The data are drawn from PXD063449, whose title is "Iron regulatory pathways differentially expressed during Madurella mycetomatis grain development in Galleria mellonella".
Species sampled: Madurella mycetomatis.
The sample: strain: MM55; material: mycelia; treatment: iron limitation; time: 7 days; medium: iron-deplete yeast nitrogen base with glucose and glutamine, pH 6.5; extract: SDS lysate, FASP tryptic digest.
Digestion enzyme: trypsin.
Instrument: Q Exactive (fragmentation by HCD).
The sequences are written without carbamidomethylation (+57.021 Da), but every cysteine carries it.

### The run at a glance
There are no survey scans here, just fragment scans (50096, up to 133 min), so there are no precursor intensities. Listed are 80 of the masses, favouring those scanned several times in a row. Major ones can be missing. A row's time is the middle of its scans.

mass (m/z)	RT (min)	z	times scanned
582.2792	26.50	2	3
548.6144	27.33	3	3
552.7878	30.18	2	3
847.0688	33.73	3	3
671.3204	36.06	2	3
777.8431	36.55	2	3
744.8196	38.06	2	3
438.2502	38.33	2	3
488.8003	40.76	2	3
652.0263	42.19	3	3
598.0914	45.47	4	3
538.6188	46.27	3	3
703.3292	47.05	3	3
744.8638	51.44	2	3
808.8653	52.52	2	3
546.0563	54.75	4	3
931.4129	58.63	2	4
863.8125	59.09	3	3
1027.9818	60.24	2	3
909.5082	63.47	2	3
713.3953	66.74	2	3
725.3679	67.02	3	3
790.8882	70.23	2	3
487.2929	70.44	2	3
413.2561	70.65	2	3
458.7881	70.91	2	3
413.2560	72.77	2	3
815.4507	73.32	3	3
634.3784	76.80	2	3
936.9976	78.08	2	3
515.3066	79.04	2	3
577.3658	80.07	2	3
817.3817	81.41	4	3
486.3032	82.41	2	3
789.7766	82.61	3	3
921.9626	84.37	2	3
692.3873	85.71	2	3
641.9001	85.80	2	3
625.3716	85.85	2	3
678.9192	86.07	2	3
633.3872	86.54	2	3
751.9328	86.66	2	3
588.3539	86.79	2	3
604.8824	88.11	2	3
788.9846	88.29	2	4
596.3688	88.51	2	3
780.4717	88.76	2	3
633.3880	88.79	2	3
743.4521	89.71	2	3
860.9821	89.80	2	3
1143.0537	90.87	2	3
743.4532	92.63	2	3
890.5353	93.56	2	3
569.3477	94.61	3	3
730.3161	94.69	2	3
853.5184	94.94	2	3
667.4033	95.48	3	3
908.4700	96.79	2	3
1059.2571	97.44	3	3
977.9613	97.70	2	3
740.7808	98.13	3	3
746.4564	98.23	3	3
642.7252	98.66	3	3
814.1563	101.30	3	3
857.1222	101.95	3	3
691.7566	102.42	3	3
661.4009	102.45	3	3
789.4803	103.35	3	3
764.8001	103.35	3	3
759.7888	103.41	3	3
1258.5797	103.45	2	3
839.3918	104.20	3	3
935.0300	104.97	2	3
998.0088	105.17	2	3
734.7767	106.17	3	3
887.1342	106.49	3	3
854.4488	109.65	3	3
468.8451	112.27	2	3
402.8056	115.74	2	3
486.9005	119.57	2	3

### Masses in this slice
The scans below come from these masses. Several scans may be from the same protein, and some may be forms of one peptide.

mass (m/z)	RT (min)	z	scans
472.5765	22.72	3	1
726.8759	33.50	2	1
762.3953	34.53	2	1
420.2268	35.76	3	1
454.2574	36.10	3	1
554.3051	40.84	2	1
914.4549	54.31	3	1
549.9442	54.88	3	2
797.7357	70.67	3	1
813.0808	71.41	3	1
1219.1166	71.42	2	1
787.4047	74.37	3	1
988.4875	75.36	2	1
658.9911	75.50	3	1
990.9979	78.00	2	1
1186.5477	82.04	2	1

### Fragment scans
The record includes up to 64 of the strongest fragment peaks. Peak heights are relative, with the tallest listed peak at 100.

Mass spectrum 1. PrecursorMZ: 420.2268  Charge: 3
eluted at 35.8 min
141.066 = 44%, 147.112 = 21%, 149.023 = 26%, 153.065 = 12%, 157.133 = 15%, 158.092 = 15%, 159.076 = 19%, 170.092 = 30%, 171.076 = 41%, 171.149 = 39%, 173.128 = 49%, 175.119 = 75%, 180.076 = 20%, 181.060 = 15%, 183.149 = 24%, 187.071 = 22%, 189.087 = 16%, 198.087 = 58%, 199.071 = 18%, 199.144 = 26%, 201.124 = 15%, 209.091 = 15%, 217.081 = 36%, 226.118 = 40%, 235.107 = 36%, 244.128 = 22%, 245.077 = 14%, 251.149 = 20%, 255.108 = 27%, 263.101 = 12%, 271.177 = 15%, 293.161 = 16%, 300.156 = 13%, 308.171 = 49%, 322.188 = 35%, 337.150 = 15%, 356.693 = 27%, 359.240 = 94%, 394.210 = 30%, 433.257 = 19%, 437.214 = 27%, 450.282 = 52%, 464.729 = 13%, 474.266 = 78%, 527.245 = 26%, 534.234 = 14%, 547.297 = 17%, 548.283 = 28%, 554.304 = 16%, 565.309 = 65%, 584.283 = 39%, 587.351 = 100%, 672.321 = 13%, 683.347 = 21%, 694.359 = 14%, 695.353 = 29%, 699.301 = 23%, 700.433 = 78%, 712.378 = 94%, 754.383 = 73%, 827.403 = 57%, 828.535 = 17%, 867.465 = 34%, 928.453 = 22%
Call: ADEDKIIDAIR (prob. 99%)
Source protein: glycine--tRNA ligase (MMYC01_209174, A0A175VUI8)
Peak labels: y1-NH3 158.092 | a2 159.076 | y1 175.119 | b2 187.071 | y2-NH3 271.177 | internal-IDA 300.156 | y3 359.240 | y4 474.266 | y5 587.351 | b6 672.321 | y6 700.433 | y7 828.535

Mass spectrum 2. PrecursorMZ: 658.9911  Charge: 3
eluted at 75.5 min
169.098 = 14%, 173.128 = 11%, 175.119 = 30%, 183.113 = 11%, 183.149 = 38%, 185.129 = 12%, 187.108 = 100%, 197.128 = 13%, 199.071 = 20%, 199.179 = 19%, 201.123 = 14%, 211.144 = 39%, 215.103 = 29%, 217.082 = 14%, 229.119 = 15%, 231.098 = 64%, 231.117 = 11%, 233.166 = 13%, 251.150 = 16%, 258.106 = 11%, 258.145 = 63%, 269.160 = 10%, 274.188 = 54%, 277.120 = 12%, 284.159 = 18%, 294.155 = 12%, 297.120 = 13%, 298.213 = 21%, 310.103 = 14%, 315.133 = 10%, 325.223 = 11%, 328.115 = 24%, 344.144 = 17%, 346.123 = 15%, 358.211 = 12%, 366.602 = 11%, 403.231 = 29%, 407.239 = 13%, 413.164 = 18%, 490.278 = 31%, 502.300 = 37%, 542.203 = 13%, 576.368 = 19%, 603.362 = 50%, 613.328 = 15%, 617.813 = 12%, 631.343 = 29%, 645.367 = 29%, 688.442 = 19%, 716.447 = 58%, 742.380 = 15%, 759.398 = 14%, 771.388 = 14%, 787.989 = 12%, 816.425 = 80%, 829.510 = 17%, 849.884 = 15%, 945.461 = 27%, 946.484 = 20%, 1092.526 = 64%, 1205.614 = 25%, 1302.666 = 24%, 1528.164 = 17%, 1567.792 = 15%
Call: DVESELPLFEGQEVEVR (prob. 99%)
Source protein: glycine--tRNA ligase (MMYC01_209174, A0A175VUI8)
Peak labels: y1 175.119 | internal-LP-CO 183.149 | a2 187.108 | internal-ES-H2O 199.071 | internal-VE-CO 201.123 | internal-LP 211.144 | b2 215.103 | internal-ES 217.082 | internal-VE 229.119 | internal-QE 258.106 | y2 274.188 | internal-FE 277.120 | internal-ESE-H2O 328.115 | b3 344.144 | internal-ESE 346.123 | internal-PLF 358.211 | y3 403.231 | b4-H2O 413.164 | y4 502.300 | b5-H2O 542.203 | y5-H2O 613.328 | y5 631.343 | y6-NH3 742.380 | y6 759.398 | y7 816.425 | y8 945.461 | y9 1092.526 | y10 1205.614 | y11 1302.666

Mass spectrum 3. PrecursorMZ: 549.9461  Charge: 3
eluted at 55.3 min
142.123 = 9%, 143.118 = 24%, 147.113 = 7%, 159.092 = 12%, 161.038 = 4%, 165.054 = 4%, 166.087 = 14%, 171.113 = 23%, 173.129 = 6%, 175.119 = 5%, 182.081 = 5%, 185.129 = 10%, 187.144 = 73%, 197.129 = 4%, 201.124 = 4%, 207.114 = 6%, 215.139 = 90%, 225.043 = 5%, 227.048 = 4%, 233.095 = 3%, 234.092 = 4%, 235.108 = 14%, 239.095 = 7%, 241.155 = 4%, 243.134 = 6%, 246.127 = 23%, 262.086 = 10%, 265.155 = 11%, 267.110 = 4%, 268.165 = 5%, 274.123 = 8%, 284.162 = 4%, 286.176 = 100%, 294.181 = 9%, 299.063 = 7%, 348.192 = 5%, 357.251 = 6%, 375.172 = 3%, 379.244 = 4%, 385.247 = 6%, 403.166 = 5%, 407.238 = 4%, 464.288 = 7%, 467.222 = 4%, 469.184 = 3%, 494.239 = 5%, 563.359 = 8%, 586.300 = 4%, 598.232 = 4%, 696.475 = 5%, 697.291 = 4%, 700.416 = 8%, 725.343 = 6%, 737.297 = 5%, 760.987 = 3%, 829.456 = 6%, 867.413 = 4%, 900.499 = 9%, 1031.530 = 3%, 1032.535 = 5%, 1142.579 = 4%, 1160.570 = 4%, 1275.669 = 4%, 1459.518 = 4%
Call: ITCLEMAEHVGIFK (prob. 99%)
Source protein: sphingolipid C(9)-methyltransferase (MMYC01_205964, A0A175W1N5)
Peak labels: y1 147.113 | a2 187.144 | b2-H2O 197.129 | b2 215.139 | y2 294.181 | b3 375.172 | internal-CLE 403.166 | internal-HVGI 407.238 | y4 464.288 | internal-MAEH 469.184 | y5 563.359 | y6 700.416 | y7 829.456 | y8 900.499 | y9 1031.530 | y10-H2O 1142.579 | y10 1160.570

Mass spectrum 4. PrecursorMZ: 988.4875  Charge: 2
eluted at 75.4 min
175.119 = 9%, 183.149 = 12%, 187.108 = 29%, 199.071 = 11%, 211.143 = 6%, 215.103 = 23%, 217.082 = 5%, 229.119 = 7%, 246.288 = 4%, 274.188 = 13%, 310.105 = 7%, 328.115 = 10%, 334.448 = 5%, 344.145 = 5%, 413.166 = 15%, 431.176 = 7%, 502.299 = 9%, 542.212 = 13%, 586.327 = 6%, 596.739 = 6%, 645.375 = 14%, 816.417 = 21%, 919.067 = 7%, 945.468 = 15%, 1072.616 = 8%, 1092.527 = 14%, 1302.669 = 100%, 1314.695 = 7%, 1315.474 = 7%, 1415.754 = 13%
Call: DVESELPLFEGQEVEVR selected as M+1 (prob. 99%)
Source protein: glycine--tRNA ligase (MMYC01_209174, A0A175VUI8)
Peak labels: y1 175.119 | internal-LP-CO 183.149 | a2 187.108 | internal-ES-H2O 199.071 | internal-LP 211.143 | b2 215.103 | internal-ES 217.082 | internal-VE 229.119 | y2 274.188 | b3 344.145 | b4-H2O 413.166 | b4 431.176 | y4 502.299 | b5-H2O 542.212 | y7 816.417 | y8 945.468 | y9 1092.527 | y11 1302.669 | y12 1415.754

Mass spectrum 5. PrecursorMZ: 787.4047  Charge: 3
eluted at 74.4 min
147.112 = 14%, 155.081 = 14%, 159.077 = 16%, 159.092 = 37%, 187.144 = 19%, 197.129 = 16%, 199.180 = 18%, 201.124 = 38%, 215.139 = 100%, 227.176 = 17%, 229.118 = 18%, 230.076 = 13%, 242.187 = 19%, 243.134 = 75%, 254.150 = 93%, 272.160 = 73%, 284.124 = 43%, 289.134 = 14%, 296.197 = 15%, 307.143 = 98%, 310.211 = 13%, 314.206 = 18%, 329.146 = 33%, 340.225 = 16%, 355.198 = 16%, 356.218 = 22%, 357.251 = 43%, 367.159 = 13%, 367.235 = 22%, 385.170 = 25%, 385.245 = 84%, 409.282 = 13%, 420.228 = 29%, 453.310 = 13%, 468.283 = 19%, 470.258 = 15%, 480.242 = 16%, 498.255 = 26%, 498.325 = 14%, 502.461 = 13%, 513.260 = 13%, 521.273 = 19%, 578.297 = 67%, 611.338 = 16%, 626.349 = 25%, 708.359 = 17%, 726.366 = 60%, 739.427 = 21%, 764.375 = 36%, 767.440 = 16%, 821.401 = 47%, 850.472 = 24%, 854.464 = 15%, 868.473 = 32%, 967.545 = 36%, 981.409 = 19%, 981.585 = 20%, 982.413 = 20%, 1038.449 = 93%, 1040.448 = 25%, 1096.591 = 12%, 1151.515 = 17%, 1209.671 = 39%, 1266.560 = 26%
Call: IELKPGETLLDIGCGWGTLCK (prob. 99%)
Source protein: sphingolipid C(9)-methyltransferase (MMYC01_205964, A0A175W1N5)
Peak labels: y1 147.112 | internal-PG 155.081 | internal-GT 159.077 | imm(W) 159.092 | internal-LL-CO 199.180 | internal-LD-CO 201.124 | a2 215.139 | internal-LL 227.176 | internal-LD 229.118 | internal-LK 242.187 | b2 243.134 | internal-GTL-H2O 254.150 | internal-GTL 272.160 | internal-PGE 284.124 | y2-H2O 289.134 | y2 307.143 | b3 356.218 | internal-PGET 385.170 | y3 420.228 | internal-ELKP 468.283 | internal-PGETL 498.255 | y4 521.273 | y5 578.297 | internal-PGETLL 611.338 | y6 764.375 | y7 821.401 | b8-H2O 850.472 | b8 868.473 | y9 1038.449 | b11 1209.671 | y11 1266.560

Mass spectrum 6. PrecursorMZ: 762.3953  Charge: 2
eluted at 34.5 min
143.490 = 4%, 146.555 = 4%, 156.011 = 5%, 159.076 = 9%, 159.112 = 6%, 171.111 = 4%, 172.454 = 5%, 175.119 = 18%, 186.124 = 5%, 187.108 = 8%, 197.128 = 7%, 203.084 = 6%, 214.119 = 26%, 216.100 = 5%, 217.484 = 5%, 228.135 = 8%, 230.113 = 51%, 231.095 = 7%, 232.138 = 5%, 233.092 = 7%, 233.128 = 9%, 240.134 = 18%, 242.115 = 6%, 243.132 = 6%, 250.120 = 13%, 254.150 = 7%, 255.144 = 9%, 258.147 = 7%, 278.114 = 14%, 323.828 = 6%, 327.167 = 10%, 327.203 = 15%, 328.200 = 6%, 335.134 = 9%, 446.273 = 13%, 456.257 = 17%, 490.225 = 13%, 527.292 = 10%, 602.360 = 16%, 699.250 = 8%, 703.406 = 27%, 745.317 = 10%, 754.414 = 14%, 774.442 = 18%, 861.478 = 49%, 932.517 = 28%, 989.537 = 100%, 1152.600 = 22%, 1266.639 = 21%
Call: ASVNYGASATGVTLGR (prob. 99%)
Source protein: sphingolipid C(9)-methyltransferase (MMYC01_205964, A0A175W1N5)
Peak labels: b2 159.076 | internal-SV-CO 159.112 | internal-LG 171.111 | y1 175.119 | internal-VN-CO 186.124 | internal-SV 187.108 | internal-VN 214.119 | internal-GAS 216.100 | internal-ASA 230.113 | y2 232.138 | b3-H2O 240.134 | internal-NY-CO 250.120 | b3 258.147 | internal-NY 278.114 | y3-NH3 328.200 | internal-NYG 335.134 | y4 446.273 | y6 602.360 | y7 703.406 | y8 774.442 | y9 861.478 | y10 932.517 | y11 989.537 | y12 1152.600 | y13 1266.639

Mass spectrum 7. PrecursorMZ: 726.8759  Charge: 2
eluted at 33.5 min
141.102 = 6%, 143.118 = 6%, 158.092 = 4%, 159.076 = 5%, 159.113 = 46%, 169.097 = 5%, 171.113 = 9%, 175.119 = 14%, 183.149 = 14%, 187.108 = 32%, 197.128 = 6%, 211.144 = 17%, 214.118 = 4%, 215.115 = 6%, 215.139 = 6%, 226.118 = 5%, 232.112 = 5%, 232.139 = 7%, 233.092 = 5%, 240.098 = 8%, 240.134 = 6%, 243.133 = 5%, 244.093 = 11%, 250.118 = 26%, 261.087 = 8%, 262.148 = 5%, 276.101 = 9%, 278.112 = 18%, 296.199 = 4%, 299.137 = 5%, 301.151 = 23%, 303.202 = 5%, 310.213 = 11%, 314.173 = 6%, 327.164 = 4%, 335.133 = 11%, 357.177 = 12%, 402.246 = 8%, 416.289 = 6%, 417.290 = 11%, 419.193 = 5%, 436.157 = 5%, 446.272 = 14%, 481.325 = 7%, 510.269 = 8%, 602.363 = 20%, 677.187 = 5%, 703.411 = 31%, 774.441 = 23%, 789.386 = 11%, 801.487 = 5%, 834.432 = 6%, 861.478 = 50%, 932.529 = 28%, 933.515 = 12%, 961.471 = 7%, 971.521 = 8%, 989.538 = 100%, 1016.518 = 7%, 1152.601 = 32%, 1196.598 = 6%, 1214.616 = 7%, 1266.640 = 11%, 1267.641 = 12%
Compared with scan 6, this peptide measures about 71.04 Da lighter. The peaks in common include scan 6's y4, y6, y7, y8, y9, y11, y12 and y13. Moved by the same mass: that scan's b3 to 187.108 (b2 here).
Call: SVNYGASATGVTLGR (prob. 99%)
Source protein: sphingolipid C(9)-methyltransferase (MMYC01_205964, A0A175W1N5)
Peak labels: internal-LG-CO 143.118 | y1-NH3 158.092 | internal-AS 159.076 | a2 159.113 | b2-H2O 169.097 | internal-LG 171.113 | y1 175.119 | b2 187.108 | internal-TL-H2O 197.128 | internal-VN 214.118 | y2-NH3 215.115 | internal-TL 215.139 | y2 232.139 | internal-NY-CO 250.118 | internal-NY 278.112 | b3 301.151 | internal-NYG 335.133 | y4 446.272 | y6 602.363 | y7 703.411 | y8 774.441 | y9 861.478 | y11-H2O 971.521 | y11 989.538 | y12 1152.601 | y13 1266.640 | y13+i 1267.641

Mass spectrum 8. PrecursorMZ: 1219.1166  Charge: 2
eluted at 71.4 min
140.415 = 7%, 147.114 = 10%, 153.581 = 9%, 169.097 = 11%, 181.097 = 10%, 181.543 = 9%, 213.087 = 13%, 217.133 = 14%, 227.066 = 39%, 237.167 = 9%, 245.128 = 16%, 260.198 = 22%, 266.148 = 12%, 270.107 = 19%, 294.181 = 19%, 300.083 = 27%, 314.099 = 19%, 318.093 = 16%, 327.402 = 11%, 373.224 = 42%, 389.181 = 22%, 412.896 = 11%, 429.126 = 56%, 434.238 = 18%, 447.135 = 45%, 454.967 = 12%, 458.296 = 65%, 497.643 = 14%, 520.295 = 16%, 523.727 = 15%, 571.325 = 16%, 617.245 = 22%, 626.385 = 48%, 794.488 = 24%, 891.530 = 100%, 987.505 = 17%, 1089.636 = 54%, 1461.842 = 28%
Call: (ac)-SDSDIGPDFPFKPTPPAPAPTLK (prob. 90%)
Source protein: sphingolipid C(9)-methyltransferase (MMYC01_205964, A0A175W1N5)
Peak labels: y1 147.114 | internal-PA 169.097 | internal-PD 213.087 | internal-FP-CO 217.133 | b2-H2O 227.066 | internal-FP 245.128 | y2 260.198 | internal-PPA 266.148 | internal-GPD 270.107 | internal-DSD-H2O 300.083 | b3-H2O 314.099 | internal-DSD 318.093 | internal-PFK 373.224 | b4-H2O 429.126 | internal-PPAPA 434.238 | b4 447.135 | y4 458.296 | internal-FPFK 520.295 | internal-PFKPT 571.325 | b6 617.245 | y6 626.385 | y8 794.488 | y9 891.530 | y11 1089.636 | y14 1461.842

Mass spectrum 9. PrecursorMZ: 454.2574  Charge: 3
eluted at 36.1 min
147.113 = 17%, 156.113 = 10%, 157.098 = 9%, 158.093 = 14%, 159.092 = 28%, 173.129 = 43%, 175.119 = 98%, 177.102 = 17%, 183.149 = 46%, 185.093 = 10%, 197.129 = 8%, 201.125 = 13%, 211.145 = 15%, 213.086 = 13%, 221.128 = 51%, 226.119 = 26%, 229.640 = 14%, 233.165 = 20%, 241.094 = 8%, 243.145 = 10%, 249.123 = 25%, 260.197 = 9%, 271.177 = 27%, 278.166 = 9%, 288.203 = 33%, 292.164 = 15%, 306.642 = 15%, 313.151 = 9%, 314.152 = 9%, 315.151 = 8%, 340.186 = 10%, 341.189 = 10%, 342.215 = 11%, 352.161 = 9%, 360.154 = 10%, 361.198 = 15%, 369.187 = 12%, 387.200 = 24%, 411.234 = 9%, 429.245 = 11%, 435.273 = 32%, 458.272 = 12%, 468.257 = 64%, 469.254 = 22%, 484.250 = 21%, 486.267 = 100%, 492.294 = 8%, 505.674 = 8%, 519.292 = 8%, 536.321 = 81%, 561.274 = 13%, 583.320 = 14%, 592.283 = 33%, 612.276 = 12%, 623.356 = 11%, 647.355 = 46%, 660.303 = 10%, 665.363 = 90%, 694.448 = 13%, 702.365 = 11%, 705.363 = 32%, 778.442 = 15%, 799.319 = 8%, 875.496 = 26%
Call: GSNKVPIETFIR (prob. 99%)
Source protein: sphingolipid C(9)-methyltransferase (MMYC01_205964, A0A175W1N5)
Peak labels: y1-NH3 158.093 | y1 175.119 | internal-PI-CO 183.149 | internal-VP 197.129 | internal-PI 211.145 | internal-TF-CO 221.128 | b3-H2O 241.094 | internal-NK 243.145 | internal-TF 249.123 | y2-NH3 271.177 | y2 288.203 | b6(2+) 292.164 | internal-PIE 340.186 | internal-NKV 342.215 | b4-H2O 369.187 | b4 387.200 | y7-H2O(2+) 429.245 | y3 435.273 | a5 458.272 | b5-H2O 468.257 | b5 486.267 | y4-NH3 519.292 | y4 536.321 | b6 583.320 | y5-H2O 647.355 | y5 665.363 | y6 778.442 | y7 875.496

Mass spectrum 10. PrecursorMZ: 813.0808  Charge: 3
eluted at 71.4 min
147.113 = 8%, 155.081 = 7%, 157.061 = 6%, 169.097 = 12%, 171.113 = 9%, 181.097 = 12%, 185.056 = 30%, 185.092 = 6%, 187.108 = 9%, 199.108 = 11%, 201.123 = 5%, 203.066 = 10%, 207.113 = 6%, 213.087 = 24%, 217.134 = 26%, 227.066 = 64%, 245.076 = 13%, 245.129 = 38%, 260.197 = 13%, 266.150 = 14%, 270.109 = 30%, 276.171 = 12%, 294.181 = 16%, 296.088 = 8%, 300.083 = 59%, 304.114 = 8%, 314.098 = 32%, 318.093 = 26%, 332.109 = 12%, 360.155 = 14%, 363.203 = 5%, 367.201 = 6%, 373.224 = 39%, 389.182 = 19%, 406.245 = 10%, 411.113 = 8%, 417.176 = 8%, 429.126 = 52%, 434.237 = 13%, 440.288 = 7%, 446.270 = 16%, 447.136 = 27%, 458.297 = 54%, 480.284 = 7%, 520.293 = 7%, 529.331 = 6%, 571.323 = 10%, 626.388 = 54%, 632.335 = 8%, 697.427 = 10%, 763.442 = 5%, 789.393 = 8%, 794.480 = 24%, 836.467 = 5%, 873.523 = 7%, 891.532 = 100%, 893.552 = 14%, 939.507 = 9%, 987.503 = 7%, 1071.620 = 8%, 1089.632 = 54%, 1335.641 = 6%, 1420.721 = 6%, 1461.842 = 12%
The same neutral mass as scan 8, at another charge and at about the same time. Recurring here: that scan's y1, y2, y4, y6, y8, y9, y11 and y14.
Call: (ac)-SDSDIGPDFPFKPTPPAPAPTLK (prob. 99%)
Source protein: sphingolipid C(9)-methyltransferase (MMYC01_205964, A0A175W1N5)
Peak labels: y1 147.113 | internal-GP 155.081 | internal-PA 169.097 | internal-IG 171.113 | internal-PT-H2O 181.097 | internal-DS-H2O 185.056 | internal-PD-CO 185.092 | internal-PT 199.108 | internal-DS 203.066 | internal-PD 213.087 | internal-FP-CO 217.134 | b2-H2O 227.066 | b2 245.076 | internal-FP 245.129 | y2 260.197 | internal-PPA 266.150 | internal-GPD 270.109 | internal-FK 276.171 | internal-DSD-H2O 300.083 | a3 304.114 | b3-H2O 314.098 | internal-DSD 318.093 | b3 332.109 | internal-PDF 360.155 | internal-PPAP 363.203 | internal-TPPA 367.201 | internal-PFK 373.224 | internal-GPDF 417.176 | b4-H2O 429.126 | internal-PPAPA 434.237 | y4-H2O 440.288 | y9(2+) 446.270 | b4 447.136 | y4 458.297 | internal-PAPTL 480.284 | internal-FPFK 520.293 | y5 529.331 | internal-PFKPT 571.323 | y6 626.388 | y7 697.427 | y8 794.480 | y9-H2O 873.523 | y9 891.532 | y18(2+) 939.507 | y11-H2O 1071.620 | y11 1089.632 | y14 1461.842

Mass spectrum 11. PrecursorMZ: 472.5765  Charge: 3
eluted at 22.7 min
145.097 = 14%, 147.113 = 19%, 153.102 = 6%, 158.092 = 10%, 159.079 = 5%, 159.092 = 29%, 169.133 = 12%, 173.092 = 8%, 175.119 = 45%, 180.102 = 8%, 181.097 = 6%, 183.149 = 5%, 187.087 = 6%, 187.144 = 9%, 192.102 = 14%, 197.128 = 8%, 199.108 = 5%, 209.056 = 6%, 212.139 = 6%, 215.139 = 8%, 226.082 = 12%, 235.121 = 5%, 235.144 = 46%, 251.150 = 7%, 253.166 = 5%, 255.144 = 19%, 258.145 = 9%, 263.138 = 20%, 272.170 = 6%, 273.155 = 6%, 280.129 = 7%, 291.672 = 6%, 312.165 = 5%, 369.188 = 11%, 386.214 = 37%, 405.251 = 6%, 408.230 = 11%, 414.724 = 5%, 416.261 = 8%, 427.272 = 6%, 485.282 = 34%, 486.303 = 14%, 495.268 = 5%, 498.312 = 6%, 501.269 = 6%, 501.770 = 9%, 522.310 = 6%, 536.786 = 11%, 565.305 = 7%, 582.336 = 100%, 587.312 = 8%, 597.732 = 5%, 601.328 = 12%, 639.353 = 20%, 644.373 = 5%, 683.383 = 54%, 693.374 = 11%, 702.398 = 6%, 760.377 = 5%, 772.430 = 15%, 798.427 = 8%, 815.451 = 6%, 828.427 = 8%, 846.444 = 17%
Call: NQTAWGNEALRR (prob. 99%)
Source protein: sphingolipid C(9)-methyltransferase (MMYC01_205964, A0A175W1N5)
Peak labels: y1-NH3 158.092 | imm(W) 159.092 | y1 175.119 | b2-NH3 226.082 | y7(2+) 408.230 | y3-NH3 427.272 | y4-NH3 498.312 | y8(2+) 501.269 | y9(2+) 536.786 | y10(2+) 587.312 | y7-NH3 798.427 | y7 815.451
Further peaks fit a co-eluting peptide: VYTPVGGPR [z=2] - b2 263.138 | y2 272.170 | y4 386.214 | y5 485.282 | y6 582.336 | y7 683.383 | y8 846.444

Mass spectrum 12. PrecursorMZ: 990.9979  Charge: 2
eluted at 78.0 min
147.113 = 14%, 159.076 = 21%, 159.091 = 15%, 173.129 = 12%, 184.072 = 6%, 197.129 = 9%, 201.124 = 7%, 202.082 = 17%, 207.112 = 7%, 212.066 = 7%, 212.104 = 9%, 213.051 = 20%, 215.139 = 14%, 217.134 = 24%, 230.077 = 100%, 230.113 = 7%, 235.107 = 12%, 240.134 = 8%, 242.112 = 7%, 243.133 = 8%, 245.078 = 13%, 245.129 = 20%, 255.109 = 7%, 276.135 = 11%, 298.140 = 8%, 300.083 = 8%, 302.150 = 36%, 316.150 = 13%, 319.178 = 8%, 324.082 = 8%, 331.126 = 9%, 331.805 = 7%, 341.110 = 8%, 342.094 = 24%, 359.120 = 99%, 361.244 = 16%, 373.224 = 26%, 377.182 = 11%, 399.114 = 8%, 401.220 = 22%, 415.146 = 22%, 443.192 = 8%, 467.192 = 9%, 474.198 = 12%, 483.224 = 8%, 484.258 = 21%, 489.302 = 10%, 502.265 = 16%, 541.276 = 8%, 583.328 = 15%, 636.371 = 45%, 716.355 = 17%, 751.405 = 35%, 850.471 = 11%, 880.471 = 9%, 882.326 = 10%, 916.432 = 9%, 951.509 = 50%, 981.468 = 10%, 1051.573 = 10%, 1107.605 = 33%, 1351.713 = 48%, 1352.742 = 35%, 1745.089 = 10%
Call: NDELGTPFGVTVDFQTIK (prob. 99%)
Source protein: glycine--tRNA ligase (MMYC01_209174, A0A175VUI8)
Peak labels: y1 147.113 | internal-GT 159.076 | internal-VT-CO 173.129 | internal-TI-H2O 197.129 | internal-VT 201.124 | a2 202.082 | b2-H2O 212.066 | internal-QT-H2O 212.104 | b2-NH3 213.051 | internal-TI 215.139 | internal-PF-CO 217.134 | b2 230.077 | internal-QT 230.113 | internal-EL 243.133 | internal-DE 245.078 | internal-PF 245.129 | internal-FQ 276.135 | internal-TVD-H2O 298.140 | internal-PFG 302.150 | internal-TVD 316.150 | a3 331.126 | b3-H2O 341.110 | b3-NH3 342.094 | b3 359.120 | y3 361.244 | internal-FQT 377.182 | internal-PFGV 401.220 | y4 489.302 | internal-PFGVT 502.265 | y5 636.371 | y6 751.405 | y7 850.471 | y8 951.509 | y10 1107.605 | y12 1351.713

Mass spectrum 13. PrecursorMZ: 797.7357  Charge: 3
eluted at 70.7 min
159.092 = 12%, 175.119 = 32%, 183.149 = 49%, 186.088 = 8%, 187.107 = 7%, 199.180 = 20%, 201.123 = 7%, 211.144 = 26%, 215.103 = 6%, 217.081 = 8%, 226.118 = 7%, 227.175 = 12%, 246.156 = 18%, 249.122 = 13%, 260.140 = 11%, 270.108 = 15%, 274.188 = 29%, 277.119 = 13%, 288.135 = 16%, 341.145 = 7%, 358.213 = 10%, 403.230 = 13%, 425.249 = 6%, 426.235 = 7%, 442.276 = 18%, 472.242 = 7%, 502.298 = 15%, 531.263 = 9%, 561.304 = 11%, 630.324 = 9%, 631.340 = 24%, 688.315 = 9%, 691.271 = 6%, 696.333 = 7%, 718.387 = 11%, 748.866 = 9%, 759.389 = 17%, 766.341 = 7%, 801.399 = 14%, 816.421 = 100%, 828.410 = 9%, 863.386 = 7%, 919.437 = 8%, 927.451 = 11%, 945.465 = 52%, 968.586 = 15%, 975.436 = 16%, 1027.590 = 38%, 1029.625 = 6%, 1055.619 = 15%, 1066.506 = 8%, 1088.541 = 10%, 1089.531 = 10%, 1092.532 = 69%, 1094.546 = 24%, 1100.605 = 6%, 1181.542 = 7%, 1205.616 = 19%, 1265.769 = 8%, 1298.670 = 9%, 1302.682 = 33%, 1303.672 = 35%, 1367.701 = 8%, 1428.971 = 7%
Call: TWKDVESELPLFEGQEVEVR selected as M+1 (prob. 99%)
Source protein: glycine--tRNA ligase (MMYC01_209174, A0A175VUI8)
Peak labels: imm(W) 159.092 | y1 175.119 | internal-LP-CO 183.149 | internal-GQ 186.088 | internal-DV-CO 187.107 | internal-LP 211.144 | internal-DV 215.103 | internal-ES 217.081 | internal-FE-CO 249.122 | a2 260.140 | y2 274.188 | internal-FE 277.119 | b2 288.135 | internal-PLF 358.213 | y3 403.230 | internal-KDVE 472.242 | y4 502.298 | b4 531.263 | b5 630.324 | y5 631.340 | y7 816.421 | y8-H2O 927.451 | y8 945.465 | b8 975.436 | y9 1092.532 | y10 1205.616 | b11 1298.670 | y11 1302.682

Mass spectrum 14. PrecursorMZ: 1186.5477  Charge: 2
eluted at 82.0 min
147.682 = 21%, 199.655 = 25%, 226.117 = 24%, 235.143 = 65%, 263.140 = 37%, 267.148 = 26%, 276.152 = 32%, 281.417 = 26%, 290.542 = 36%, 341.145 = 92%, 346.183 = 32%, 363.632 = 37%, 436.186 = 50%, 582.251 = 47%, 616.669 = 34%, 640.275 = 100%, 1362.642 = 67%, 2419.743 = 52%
Call: YVFPGADASTPLSYYVGFCEK selected as M+1 (prob. 90%)
Source protein: sphingolipid C(9)-methyltransferase (MMYC01_205964, A0A175W1N5)
Peak labels: internal-PGA 226.117 | a2 235.143 | b2 263.140 | y2 276.152 | internal-PGAD 341.145 | y3 436.186 | y5 640.275 | y11 1362.642

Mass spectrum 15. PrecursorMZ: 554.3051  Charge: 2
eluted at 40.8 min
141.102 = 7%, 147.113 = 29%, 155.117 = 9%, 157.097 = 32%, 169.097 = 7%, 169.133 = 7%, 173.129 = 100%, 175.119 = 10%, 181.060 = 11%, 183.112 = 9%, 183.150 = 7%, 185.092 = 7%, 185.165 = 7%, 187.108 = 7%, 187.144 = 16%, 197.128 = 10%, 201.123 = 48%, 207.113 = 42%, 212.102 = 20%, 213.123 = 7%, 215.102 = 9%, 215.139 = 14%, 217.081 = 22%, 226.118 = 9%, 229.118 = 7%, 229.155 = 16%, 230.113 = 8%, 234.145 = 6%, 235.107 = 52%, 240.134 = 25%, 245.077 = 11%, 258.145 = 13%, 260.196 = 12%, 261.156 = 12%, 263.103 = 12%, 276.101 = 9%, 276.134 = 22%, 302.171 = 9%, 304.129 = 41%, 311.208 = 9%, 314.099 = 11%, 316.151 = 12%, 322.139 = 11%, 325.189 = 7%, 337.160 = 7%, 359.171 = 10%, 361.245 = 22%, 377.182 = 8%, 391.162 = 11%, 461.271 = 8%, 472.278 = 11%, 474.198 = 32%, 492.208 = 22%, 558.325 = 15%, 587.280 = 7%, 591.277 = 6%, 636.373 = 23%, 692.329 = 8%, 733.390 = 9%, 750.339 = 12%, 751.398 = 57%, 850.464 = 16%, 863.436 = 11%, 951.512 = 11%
Against scan 12, the neutral mass is about 873.39 Da lighter. The peaks in common include scan 12's y1, y3, y5, y6, y7 and y8.
Call: GVTVDFQTIK (prob. 99%)
Source protein: glycine--tRNA ligase (MMYC01_209174, A0A175VUI8)
Peak labels: y1 147.113 | b2 157.097 | b3-H2O 240.134 | b3 258.145 | y2 260.196 | internal-TVD 316.151 | internal-FQT-H2O 359.171 | y3 361.245 | internal-FQT 377.182 | internal-DFQ 391.162 | y4-NH3 472.278 | internal-DFQT 492.208 | y5 636.373 | y6-H2O 733.390 | y6 751.398 | y7 850.464 | y8 951.512

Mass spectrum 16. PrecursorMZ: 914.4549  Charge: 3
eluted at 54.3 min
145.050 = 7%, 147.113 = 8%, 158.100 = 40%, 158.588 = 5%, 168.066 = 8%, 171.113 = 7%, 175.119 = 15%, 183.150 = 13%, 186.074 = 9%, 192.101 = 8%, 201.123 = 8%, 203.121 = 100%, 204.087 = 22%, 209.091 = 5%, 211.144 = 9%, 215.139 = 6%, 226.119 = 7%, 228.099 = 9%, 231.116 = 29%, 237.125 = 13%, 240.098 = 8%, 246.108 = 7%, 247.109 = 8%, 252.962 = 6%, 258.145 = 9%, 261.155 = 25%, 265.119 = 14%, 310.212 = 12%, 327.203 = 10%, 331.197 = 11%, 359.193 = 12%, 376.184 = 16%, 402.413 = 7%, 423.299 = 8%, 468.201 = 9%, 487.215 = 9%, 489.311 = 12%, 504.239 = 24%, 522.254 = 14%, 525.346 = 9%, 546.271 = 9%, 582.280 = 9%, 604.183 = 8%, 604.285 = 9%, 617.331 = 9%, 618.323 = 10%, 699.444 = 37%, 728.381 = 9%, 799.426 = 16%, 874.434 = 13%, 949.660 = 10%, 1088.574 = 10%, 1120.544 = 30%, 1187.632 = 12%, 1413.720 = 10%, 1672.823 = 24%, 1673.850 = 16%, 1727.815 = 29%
Call: MVYTSGIISDPTKEETLEQLQDNK selected as M+2 (prob. 90%)
Source protein: sphingolipid C(9)-methyltransferase (MMYC01_205964, A0A175W1N5)
Peak labels: y1 147.113 | a2 203.121 | internal-TSG-H2O 228.099 | b2 231.116 | internal-TSG 246.108 | internal-SGI 258.145 | y2 261.155 | internal-PTK 327.203 | internal-TKE 359.193 | y3 376.184 | y4-NH3 487.215 | y4 504.239 | y5 617.331 | y7 874.434 | y9 1088.574 | y14 1672.823

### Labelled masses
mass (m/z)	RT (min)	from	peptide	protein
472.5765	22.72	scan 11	NQTAWGNEALRR	sphingolipid C(9)-methyltransferase (A0A175W1N5)
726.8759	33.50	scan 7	SVNYGASATGVTLGR	sphingolipid C(9)-methyltransferase (A0A175W1N5)
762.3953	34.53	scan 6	ASVNYGASATGVTLGR	sphingolipid C(9)-methyltransferase (A0A175W1N5)
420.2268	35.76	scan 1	ADEDKIIDAIR	glycine--tRNA ligase (A0A175VUI8)
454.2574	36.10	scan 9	GSNKVPIETFIR	sphingolipid C(9)-methyltransferase (A0A175W1N5)
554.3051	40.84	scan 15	GVTVDFQTIK	glycine--tRNA ligase (A0A175VUI8)
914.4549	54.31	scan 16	MVYTSGIISDPTKEETLEQLQDNK selected as M+2	sphingolipid C(9)-methyltransferase (A0A175W1N5)
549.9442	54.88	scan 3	ITCLEMAEHVGIFK	sphingolipid C(9)-methyltransferase (A0A175W1N5)
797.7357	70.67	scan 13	TWKDVESELPLFEGQEVEVR selected as M+1	glycine--tRNA ligase (A0A175VUI8)
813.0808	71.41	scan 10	(ac)-SDSDIGPDFPFKPTPPAPAPTLK	sphingolipid C(9)-methyltransferase (A0A175W1N5)
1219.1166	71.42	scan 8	(ac)-SDSDIGPDFPFKPTPPAPAPTLK	sphingolipid C(9)-methyltransferase (A0A175W1N5)
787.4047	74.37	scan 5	IELKPGETLLDIGCGWGTLCK	sphingolipid C(9)-methyltransferase (A0A175W1N5)
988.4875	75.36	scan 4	DVESELPLFEGQEVEVR selected as M+1	glycine--tRNA ligase (A0A175VUI8)
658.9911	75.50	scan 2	DVESELPLFEGQEVEVR	glycine--tRNA ligase (A0A175VUI8)
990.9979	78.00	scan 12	NDELGTPFGVTVDFQTIK	glycine--tRNA ligase (A0A175VUI8)
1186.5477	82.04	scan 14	YVFPGADASTPLSYYVGFCEK selected as M+1	sphingolipid C(9)-methyltransferase (A0A175W1N5)

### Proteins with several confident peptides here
- Scans 1, 2, 4, 12, 13 and 15: 5 peptides of glycine--tRNA ligase (MMYC01_209174, A0A175VUI8). These scans cover residues 591-608, 625-635 and 643-662 of its 662 residues.
- Scans 3, 5, 6, 7, 8, 9, 10, 11, 14 and 16: 9 peptides of sphingolipid C(9)-methyltransferase (MMYC01_205964, A0A175W1N5). These scans cover residues 2-24, 153-164, 239-262, 270-290, 292-319, 345-358 and 401-421 of its 527 residues.